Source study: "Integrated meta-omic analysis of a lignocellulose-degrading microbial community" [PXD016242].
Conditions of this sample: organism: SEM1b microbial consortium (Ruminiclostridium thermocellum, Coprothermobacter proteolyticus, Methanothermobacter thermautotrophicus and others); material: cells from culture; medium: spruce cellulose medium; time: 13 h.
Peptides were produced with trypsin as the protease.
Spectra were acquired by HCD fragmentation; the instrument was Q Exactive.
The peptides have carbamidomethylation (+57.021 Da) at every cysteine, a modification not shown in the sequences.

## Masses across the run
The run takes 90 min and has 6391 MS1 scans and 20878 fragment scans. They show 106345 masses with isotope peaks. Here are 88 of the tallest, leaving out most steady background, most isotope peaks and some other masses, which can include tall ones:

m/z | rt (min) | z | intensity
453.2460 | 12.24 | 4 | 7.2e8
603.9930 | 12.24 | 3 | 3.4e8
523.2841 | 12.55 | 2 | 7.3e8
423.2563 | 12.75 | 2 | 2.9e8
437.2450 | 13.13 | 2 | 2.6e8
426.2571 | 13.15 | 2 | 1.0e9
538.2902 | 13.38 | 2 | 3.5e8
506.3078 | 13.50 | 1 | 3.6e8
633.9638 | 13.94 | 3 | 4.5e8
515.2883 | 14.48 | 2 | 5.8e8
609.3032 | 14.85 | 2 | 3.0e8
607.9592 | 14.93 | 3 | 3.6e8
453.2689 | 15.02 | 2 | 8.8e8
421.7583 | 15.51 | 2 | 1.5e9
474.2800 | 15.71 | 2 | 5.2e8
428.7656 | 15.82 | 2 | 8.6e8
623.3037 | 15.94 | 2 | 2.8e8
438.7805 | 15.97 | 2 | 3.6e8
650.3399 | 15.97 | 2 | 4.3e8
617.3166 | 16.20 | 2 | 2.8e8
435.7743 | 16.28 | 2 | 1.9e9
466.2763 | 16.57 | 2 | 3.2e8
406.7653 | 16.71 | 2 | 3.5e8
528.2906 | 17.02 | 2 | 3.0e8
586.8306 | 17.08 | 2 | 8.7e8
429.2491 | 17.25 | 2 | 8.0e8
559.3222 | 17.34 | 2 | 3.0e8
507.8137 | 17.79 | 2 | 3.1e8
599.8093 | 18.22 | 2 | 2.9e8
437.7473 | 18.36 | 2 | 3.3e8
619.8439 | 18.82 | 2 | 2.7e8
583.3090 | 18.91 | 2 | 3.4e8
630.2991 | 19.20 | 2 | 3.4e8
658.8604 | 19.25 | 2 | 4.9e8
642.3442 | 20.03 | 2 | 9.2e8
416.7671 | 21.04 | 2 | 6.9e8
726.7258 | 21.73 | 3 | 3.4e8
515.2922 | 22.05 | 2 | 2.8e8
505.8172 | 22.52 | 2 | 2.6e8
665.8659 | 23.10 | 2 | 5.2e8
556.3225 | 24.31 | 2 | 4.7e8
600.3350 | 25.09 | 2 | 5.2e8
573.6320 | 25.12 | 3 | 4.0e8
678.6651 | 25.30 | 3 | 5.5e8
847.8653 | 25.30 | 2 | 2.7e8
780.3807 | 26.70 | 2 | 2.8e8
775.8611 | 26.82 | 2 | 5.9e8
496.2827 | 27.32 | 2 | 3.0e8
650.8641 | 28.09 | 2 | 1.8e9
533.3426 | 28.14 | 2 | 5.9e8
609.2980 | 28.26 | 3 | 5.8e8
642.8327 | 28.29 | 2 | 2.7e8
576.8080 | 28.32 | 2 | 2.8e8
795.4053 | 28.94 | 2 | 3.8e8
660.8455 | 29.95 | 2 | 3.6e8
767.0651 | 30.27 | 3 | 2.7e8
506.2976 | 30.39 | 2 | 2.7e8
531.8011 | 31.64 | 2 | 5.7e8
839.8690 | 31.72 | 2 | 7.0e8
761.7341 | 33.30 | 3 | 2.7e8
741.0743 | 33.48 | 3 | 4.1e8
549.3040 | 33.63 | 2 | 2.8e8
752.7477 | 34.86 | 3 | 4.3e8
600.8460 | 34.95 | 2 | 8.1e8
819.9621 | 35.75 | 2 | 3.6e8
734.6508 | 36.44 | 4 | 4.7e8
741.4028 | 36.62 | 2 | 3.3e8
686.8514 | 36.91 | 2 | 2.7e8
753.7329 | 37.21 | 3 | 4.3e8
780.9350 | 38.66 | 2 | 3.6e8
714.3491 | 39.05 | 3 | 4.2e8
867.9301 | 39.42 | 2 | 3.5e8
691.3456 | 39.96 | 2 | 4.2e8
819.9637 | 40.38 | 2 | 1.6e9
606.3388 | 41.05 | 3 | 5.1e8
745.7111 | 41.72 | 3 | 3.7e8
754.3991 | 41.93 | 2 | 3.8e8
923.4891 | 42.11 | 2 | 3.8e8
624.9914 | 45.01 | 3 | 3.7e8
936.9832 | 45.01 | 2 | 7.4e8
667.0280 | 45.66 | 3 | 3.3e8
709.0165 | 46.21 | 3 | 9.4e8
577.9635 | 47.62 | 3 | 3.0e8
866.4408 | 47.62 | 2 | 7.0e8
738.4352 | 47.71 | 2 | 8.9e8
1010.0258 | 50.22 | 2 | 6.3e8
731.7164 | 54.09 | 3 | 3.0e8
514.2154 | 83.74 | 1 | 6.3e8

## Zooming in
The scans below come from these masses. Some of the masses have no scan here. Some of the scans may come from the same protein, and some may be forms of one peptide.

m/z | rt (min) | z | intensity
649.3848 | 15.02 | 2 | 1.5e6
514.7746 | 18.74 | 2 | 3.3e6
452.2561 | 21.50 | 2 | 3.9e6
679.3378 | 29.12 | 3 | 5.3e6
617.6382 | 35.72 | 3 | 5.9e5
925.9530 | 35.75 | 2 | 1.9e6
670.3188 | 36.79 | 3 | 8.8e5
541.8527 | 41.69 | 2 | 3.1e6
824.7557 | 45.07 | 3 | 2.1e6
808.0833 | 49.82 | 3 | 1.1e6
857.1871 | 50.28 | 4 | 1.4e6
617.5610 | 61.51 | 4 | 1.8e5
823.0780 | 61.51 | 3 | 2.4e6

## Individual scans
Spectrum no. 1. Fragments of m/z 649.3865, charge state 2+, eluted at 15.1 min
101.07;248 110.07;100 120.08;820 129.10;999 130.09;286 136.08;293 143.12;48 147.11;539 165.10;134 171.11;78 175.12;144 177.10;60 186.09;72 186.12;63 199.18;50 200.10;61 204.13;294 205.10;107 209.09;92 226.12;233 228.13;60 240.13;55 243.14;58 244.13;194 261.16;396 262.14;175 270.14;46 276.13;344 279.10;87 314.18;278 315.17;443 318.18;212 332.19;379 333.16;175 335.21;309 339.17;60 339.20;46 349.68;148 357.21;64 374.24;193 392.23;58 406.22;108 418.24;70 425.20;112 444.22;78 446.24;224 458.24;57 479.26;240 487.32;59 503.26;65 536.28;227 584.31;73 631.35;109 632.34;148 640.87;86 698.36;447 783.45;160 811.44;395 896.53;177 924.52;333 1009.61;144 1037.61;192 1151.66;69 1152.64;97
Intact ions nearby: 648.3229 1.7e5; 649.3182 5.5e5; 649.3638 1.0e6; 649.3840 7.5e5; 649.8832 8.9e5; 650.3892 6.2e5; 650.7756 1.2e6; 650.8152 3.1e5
First choice: RLEANNIILNK, very high, 99%
What each peak is: y1-H2O = 129.10; y1-NH3 = 130.09; y1 = 147.11; y2-H2O = 243.14; y2-NH3 = 244.13; y2 = 261.16; b6²⁺ = 349.68; y3-NH3 = 357.21; y3 = 374.24; b7²⁺ = 406.22; y4 = 487.32; b5 = 584.31; precursor-NH3²⁺ = 640.87; b6 = 698.36; a7 = 783.45; b7 = 811.44; a8 = 896.53; b8 = 924.52; a9 = 1009.61; b9 = 1037.61; b10 = 1151.66

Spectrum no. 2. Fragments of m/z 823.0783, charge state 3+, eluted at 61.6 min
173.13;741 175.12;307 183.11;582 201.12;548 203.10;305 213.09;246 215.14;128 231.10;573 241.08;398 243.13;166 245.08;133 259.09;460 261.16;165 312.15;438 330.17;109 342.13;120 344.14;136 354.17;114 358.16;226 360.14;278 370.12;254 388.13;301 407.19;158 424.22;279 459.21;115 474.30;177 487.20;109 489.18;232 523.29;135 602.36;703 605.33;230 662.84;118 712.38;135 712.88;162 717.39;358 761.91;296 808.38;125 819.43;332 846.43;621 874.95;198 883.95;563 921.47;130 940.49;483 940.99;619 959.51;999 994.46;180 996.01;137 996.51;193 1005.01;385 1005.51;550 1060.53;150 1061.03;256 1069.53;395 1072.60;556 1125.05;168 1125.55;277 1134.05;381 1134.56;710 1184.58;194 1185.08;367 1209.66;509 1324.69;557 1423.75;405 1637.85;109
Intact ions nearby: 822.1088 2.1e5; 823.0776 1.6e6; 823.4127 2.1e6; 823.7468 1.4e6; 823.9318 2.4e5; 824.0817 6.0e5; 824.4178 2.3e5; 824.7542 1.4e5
First choice: VTEEEIEDVVDHLLEDQSVIR, very high, 99%
What each peak is: a2 = 173.13; y1 = 175.12; b2-H2O = 183.11; b2 = 201.12; internal TE-CO = 203.10; internal TE-H2O = 213.09; internal EI-CO = 215.14; internal TE = 231.10; internal EE-H2O = 241.08; internal EI = 243.13; internal ED = 245.08; internal EE = 259.09; b3-H2O = 312.15; b3 = 330.17; internal TEE-H2O = 342.13; internal EDV = 344.14; internal IED = 358.16; internal TEE = 360.14; internal EEE-H2O = 370.12; internal EEE = 388.13; b4 = 459.21; y4 = 474.30; internal EIED = 487.20; internal TEEE = 489.18; y5 = 602.36; y10²⁺ = 605.33; y11²⁺ = 662.84; y12²⁺ = 712.38; y12²⁺+i = 712.88; y6 = 717.39; y13²⁺ = 761.91; y14²⁺ = 819.43; y7 = 846.43; y15-H2O²⁺ = 874.95; y15²⁺ = 883.95; y16²⁺ = 940.49; y16²⁺+i = 940.99; y8 = 959.51; y17-H2O²⁺ = 996.01; y17-H2O²⁺+i = 996.51; y17²⁺ = 1005.01; y17²⁺+i = 1005.51; y18-H2O²⁺ = 1060.53; y18-NH3²⁺ = 1061.03; y18²⁺ = 1069.53; y9 = 1072.60; y19-H2O²⁺ = 1125.05; y19-H2O²⁺+i = 1125.55; y19²⁺ = 1134.05; y19²⁺+i = 1134.56; y20²⁺ = 1184.58; y20²⁺+i = 1185.08; y10 = 1209.66; y11 = 1324.69; y12 = 1423.75; y14 = 1637.85

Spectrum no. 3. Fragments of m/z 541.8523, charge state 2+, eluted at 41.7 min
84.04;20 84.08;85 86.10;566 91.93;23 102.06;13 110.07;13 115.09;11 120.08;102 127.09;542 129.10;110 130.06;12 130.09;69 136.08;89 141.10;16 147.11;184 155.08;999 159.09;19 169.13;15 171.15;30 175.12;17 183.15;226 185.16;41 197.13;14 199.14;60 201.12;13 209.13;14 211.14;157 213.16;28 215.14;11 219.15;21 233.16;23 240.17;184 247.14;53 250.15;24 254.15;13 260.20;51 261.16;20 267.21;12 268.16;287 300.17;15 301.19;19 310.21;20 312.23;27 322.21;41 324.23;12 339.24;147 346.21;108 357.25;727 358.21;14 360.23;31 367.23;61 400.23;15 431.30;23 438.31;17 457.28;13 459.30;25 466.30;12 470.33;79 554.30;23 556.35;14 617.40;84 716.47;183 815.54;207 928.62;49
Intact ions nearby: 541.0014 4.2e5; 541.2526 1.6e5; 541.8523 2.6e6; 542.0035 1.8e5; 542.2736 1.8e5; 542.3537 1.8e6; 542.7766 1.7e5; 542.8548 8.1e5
First choice: GPIVVFLPLK, very high, 99%
What each peak is: K-NH3 immonium = 84.08; L/I immonium = 86.10; F immonium = 120.08; a2 = 127.09; y1-H2O = 129.10; y1-NH3 = 130.09; y1 = 147.11; b2 = 155.08; internal VV-CO = 171.15; internal PI-CO = 183.15; internal IV-CO = 185.16; internal VV = 199.14; internal PI = 211.14; internal IV = 213.16; internal VF-CO = 219.15; internal FL-CO = 233.16; a3 = 240.17; internal VF = 247.14; b3-H2O = 250.15; y2 = 260.20; internal FL = 261.16; b3 = 268.16; internal PIV = 310.21; internal IVV = 312.23; internal LPL = 324.23; y3-H2O = 339.24; internal VVF = 346.21; y3 = 357.25; internal FLP = 358.21; internal VFL = 360.23; b4 = 367.23; a5 = 438.31; internal VFLP = 457.28; internal IVVF = 459.30; b5 = 466.30; y4 = 470.33; internal PIVVF = 556.35; y5 = 617.40; y6 = 716.47; y7 = 815.54; y8 = 928.62

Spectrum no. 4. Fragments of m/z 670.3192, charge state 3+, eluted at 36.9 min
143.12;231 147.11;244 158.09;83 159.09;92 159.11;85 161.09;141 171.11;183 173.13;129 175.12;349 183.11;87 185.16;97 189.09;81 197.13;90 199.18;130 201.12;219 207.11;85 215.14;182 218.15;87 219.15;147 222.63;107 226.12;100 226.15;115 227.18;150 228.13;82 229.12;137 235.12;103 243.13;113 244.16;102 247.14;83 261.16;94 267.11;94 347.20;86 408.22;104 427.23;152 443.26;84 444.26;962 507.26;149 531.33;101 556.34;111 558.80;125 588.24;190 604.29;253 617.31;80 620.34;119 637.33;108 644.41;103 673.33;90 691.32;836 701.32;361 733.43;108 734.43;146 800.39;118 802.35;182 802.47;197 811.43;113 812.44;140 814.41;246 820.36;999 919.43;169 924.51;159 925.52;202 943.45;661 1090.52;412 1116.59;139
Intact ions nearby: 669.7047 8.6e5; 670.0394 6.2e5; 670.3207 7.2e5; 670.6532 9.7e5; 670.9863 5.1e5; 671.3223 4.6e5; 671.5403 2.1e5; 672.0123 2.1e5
First choice: SAYEHLLEFVESCPATR, very high, 99%
What each peak is: y1-NH3 = 158.09; y1 = 175.12; internal LL-CO = 199.18; internal VE-CO = 201.12; internal LE-CO = 215.14; internal FV-CO = 219.15; y4²⁺ = 222.63; internal LL = 227.18; internal VE = 229.12; internal LE = 243.13; internal FV = 247.14; internal EH = 267.11; y3 = 347.20; y4-NH3 = 427.23; y4 = 444.26; b5 = 588.24; y5 = 604.29; a6 = 673.33; y6 = 691.32; b6 = 701.32; y7-H2O = 802.35; b7 = 814.41; y7 = 820.36; y8 = 919.43; b8 = 943.45; b9 = 1090.52

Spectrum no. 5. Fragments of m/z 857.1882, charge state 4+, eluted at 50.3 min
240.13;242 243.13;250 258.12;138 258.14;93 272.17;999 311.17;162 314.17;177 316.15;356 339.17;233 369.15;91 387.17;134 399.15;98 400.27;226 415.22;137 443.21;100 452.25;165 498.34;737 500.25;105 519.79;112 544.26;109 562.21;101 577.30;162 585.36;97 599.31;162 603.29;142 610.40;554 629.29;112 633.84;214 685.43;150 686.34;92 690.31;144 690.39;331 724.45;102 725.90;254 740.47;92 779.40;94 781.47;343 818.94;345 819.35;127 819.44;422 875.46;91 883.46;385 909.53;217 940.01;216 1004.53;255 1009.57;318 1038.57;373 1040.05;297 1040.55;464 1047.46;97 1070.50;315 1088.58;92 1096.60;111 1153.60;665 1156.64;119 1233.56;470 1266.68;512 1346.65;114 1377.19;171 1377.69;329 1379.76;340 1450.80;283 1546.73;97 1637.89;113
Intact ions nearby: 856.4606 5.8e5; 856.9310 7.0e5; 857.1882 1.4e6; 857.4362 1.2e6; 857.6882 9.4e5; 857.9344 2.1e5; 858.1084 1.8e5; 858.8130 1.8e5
First choice: SVEVEKPEDGYLAEIEWALLDEQGNPLKPR at M+1, very high, 99%
What each peak is: internal EK-H2O = 240.13; internal EI = 243.13; internal WA = 258.12; internal EK = 258.14; y2 = 272.17; internal LAE = 314.17; b3 = 316.15; internal EWA-H2O = 369.15; internal EWA = 387.17; internal PEDG = 399.15; y3 = 400.27; b4 = 415.22; internal AEIE = 443.21; internal IEWA = 500.25; y9²⁺ = 519.79; b5 = 544.26; internal PEDGY = 562.21; y10²⁺ = 577.30; y5 = 610.40; y11²⁺ = 633.84; y12²⁺ = 690.39; y6 = 724.45; y13²⁺ = 725.90; y7 = 781.47; y14²⁺ = 818.94; y14²⁺+i = 819.44; y15²⁺ = 883.46; y8 = 909.53; y16²⁺ = 940.01; y17²⁺ = 1004.53; y9 = 1038.57; y18²⁺ = 1040.05; y18²⁺+i = 1040.55; b10 = 1070.50; y19²⁺ = 1096.60; y10 = 1153.60; b11 = 1233.56; y11 = 1266.68; b12 = 1346.65; y24²⁺ = 1377.19; y24²⁺+i = 1377.69; y12 = 1379.76; y13 = 1450.80; b14 = 1546.73

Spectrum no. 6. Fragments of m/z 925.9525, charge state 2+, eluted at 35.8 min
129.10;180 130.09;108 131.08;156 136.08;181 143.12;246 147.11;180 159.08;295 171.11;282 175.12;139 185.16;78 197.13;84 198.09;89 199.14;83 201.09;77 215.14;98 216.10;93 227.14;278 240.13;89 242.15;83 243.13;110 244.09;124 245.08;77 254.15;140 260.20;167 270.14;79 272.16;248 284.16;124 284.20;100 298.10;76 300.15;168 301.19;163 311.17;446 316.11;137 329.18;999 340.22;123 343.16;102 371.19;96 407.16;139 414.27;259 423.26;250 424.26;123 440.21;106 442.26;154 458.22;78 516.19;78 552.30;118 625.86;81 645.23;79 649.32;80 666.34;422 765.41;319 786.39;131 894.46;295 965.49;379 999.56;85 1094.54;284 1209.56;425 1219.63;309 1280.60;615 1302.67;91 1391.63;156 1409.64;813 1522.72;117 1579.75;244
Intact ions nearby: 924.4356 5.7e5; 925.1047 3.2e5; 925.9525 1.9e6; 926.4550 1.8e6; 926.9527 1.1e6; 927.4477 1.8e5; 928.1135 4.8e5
First choice: SALGIEADEAEVNEYLK, very high, 99%
What each peak is: y1-H2O = 129.10; y1-NH3 = 130.09; a2 = 131.08; Y immonium = 136.08; internal LG-CO = 143.12; y1 = 147.11; b2 = 159.08; internal LG = 171.11; internal EA = 201.09; internal IE-CO = 215.14; internal NE-CO = 216.10; internal ALG = 242.15; internal IE = 243.13; internal NE = 244.09; internal DE = 245.08; b3-H2O = 254.15; y2 = 260.20; b3 = 272.16; internal LGI = 284.20; internal EAD-H2O = 298.10; internal GIE = 300.15; a4 = 301.19; b4-H2O = 311.17; internal EAD = 316.11; b4 = 329.18; internal EVN = 343.16; internal GIEA = 371.19; internal NEY = 407.16; a5 = 414.27; y3 = 423.26; b5-H2O = 424.26; b5 = 442.26; y4 = 552.30; y5-NH3 = 649.32; y5 = 666.34; y6 = 765.41; y7 = 894.46; y8 = 965.49; y9 = 1094.54; y10 = 1209.56; y11 = 1280.60; y12-H2O = 1391.63; y12 = 1409.64; y13 = 1522.72; y14 = 1579.75

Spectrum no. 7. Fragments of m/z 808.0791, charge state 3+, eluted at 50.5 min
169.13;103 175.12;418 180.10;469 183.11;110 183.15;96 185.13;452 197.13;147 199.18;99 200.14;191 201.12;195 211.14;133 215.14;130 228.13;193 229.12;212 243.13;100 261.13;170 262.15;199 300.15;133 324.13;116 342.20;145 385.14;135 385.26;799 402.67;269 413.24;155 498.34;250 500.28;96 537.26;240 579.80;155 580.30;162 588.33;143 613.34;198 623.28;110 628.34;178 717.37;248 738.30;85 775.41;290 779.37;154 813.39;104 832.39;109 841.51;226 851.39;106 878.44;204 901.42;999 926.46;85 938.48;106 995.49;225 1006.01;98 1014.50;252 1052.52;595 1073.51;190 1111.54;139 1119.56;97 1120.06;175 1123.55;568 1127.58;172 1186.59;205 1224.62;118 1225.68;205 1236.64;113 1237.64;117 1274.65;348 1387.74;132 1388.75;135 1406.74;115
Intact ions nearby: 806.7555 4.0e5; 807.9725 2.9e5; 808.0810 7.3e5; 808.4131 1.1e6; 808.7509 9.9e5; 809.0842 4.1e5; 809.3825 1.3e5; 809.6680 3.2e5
First choice: IM[Oxidation]YDGAHVLGLIAGGYFQDPLR, very high, 99%
What each peak is: y1 = 175.12; b2-CH4SO = 197.13; b2 = 261.13; y3 = 385.26; b7²⁺ = 402.67; y4 = 500.28; b10²⁺ = 537.26; y5 = 628.34; y6 = 775.41; y7 = 938.48; y8 = 995.49; y9 = 1052.52; b10 = 1073.51; y10 = 1123.55; b11 = 1186.59; y11 = 1236.64; y11+i = 1237.64; y13 = 1406.74

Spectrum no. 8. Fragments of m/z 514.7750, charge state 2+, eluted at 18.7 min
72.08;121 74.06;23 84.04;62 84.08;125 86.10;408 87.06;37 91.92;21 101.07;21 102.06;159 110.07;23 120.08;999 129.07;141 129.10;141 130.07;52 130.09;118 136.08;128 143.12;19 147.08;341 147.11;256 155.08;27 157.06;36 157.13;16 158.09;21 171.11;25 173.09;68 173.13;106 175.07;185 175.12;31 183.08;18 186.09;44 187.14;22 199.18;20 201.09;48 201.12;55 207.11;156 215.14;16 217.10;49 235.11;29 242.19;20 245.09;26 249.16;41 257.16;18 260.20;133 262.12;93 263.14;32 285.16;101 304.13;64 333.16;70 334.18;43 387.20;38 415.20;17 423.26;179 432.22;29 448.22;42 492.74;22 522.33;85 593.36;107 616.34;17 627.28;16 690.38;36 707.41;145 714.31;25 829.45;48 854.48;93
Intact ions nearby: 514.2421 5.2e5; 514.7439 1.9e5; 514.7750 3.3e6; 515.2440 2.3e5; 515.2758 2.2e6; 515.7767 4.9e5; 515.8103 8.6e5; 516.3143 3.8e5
First choice: SSFNAVYLK, very high, 99%
What each peak is: V immonium = 72.08; K-NH3 immonium = 84.08; L/I immonium = 86.10; N immonium = 87.06; F immonium = 120.08; y1-H2O = 129.10; y1-NH3 = 130.09; Y immonium = 136.08; internal AV-CO = 143.12; a2 = 147.08; y1 = 147.11; b2-H2O = 157.06; internal NA-CO = 158.09; internal AV = 171.11; b2 = 175.07; internal NA = 186.09; internal SF-CO = 207.11; internal SF-H2O = 217.10; internal SF = 235.11; y2-H2O = 242.19; y2 = 260.20; internal FN = 262.12; internal VY = 263.14; internal NAV = 285.16; b3-H2O = 304.13; internal FNA = 333.16; internal AVY = 334.18; y3 = 423.26; internal FNAV = 432.22; internal NAVY = 448.22; y4 = 522.33; y5 = 593.36; y6-NH3 = 690.38; y6 = 707.41; y7 = 854.48

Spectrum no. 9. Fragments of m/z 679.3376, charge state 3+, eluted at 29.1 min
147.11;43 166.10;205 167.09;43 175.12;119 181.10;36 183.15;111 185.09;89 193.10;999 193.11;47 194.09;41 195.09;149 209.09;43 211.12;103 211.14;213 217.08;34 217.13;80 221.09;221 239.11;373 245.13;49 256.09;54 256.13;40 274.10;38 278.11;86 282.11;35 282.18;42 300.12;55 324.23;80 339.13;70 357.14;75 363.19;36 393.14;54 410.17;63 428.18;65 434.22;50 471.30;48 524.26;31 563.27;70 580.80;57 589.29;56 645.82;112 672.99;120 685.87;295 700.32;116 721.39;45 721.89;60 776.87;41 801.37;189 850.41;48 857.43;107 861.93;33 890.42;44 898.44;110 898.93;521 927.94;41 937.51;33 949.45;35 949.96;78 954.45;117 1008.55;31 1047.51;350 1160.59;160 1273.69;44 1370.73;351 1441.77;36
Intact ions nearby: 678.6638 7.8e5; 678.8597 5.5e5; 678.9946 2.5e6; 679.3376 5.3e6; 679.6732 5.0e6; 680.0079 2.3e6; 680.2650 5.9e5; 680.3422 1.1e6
First choice: GYGDTTAPLIFVTHEASEK, very high, 99%
What each peak is: y1 = 147.11; internal PL-CO = 183.15; a2 = 193.10; internal TH-CO = 211.12; internal PL = 211.14; internal DT = 217.08; b2 = 221.09; internal TH = 239.11; internal GDT-H2O = 256.09; internal GDT = 274.10; b3 = 278.11; internal APL = 282.18; internal PLI = 324.23; y3 = 363.19; b4 = 393.14; y4 = 434.22; internal PLIF = 471.30; y9²⁺ = 524.26; y5 = 563.27; y10²⁺ = 580.80; y12²⁺ = 685.87; y6 = 700.32; y13²⁺ = 721.39; y13²⁺+i = 721.89; y7 = 801.37; y9 = 1047.51; y10 = 1160.59; y11 = 1273.69; y12 = 1370.73; y13 = 1441.77

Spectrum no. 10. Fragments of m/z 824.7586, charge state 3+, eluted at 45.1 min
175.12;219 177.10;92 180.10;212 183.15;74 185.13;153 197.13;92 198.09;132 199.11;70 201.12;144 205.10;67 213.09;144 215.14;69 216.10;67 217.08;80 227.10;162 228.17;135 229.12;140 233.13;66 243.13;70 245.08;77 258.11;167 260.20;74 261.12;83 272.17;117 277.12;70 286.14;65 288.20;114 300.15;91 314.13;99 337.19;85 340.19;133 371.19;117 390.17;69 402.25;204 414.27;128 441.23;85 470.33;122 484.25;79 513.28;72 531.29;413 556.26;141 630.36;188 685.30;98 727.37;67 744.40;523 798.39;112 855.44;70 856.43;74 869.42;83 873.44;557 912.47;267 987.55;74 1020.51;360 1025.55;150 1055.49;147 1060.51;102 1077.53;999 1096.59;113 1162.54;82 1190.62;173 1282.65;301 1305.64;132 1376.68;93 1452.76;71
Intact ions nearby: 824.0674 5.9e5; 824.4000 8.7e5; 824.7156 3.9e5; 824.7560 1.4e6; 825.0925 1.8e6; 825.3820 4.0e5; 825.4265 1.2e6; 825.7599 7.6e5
First choice: VKPELTDELAADLGFENVENLR, very high, 99%
What each peak is: y1 = 175.12; internal GF-CO = 177.10; internal LA = 185.13; internal LT-H2O = 197.13; internal PE-CO = 199.11; internal DL-CO = 201.12; internal GF = 205.10; internal LT = 215.14; internal TD = 217.08; internal PE = 227.10; b2 = 228.17; internal DL = 229.12; internal EL = 243.13; internal DE = 245.08; internal AAD = 258.11; internal FE = 277.12; internal DLG = 286.14; y2 = 288.20; internal ADL = 300.15; internal PEL = 340.19; internal LAAD = 371.19; y3 = 402.25; internal PELT = 441.23; b9²⁺ = 513.28; y4 = 531.29; internal PELTD = 556.26; y5 = 630.36; internal PELTDE = 685.30; y6-NH3 = 727.37; y6 = 744.40; y7-H2O = 855.44; y7 = 873.44; b8 = 912.47; y8 = 1020.51; b9 = 1025.55; y9-NH3 = 1060.51; y9 = 1077.53; b10 = 1096.59; y10 = 1190.62; b12 = 1282.65; y11 = 1305.64; y12 = 1376.68; b14 = 1452.76

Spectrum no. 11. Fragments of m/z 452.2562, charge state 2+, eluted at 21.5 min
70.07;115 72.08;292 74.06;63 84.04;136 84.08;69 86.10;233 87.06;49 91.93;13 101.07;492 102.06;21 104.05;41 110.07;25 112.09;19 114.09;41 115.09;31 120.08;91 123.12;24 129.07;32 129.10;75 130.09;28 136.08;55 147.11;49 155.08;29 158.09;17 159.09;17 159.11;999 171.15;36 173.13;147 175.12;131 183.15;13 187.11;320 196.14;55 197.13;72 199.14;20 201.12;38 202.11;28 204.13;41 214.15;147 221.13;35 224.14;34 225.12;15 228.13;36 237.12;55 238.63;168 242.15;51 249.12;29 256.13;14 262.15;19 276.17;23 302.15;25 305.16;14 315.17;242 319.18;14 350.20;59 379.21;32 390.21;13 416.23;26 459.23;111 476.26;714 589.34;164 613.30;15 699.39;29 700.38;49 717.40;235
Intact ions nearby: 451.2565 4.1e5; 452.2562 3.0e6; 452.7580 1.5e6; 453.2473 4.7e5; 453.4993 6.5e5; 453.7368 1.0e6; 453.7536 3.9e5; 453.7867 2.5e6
First choice: SVQIPGFR, very high, 99%
What each peak is: P immonium = 70.07; V immonium = 72.08; Q-NH3 immonium = 84.04; L/I immonium = 86.10; Q immonium = 101.07; R-NH3 immonium = 112.09; F immonium = 120.08; internal PG = 155.08; y1-NH3 = 158.09; a2 = 159.11; y1 = 175.12; b2 = 187.11; internal QI-CO = 214.15; internal VQ = 228.13; y4²⁺ = 238.63; internal QI = 242.15; internal PGF = 302.15; y2-NH3 = 305.16; b3 = 315.17; y3 = 379.21; y4-NH3 = 459.23; y4 = 476.26; y5 = 589.34; y6-NH3 = 700.38; y6 = 717.40

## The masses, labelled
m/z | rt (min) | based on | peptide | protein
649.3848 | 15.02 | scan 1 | RLEANNIILNK | glyA
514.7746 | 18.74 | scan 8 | SSFNAVYLK | hom
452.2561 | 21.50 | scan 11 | SVQIPGFR | tig
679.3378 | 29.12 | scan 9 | GYGDTTAPLIFVTHEASEK | hom
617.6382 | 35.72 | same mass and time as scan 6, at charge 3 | SALGIEADEAEVNEYLK | tig
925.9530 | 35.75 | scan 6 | SALGIEADEAEVNEYLK | tig
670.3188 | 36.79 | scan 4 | SAYEHLLEFVESCPATR | MTH_277
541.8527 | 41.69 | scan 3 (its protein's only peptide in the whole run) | GPIVVFLPLK | Transcriptional regulator (B5Y6G2) (rests on one peptide)
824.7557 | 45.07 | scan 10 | VKPELTDELAADLGFENVENLR | tig
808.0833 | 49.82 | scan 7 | IM[Oxidation]YDGAHVLGLIAGGYFQDPLR | glyA
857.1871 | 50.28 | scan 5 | SVEVEKPEDGYLAEIEWALLDEQGNPLKPR at M+1 | tig
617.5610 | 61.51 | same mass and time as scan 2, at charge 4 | VTEEEIEDVVDHLLEDQSVIR | tig
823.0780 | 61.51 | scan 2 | VTEEEIEDVVDHLLEDQSVIR | tig

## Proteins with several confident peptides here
- Scans 1 and 7: 2 peptides of Serine hydroxymethyltransferase (glyA, O27433, Methanothermobacter thermautotrophicus). These scans cover residues 194-215 and 332-342 of its 423 residues.
- Scans 2, 5, 6, 10 and 11: 5 peptides of Trigger factor (tig, B5Y8Q5, Coprothermobacter proteolyticus). These scans cover residues 36-43, 130-180, 230-251 and 350-366 of its 399 residues.
- Scans 8 and 9: 2 peptides of Homoserine dehydrogenase (hom, L7VKY5, Thermoclostridium stercorarium). These scans cover residues 279-287 and 379-397 of its 423 residues.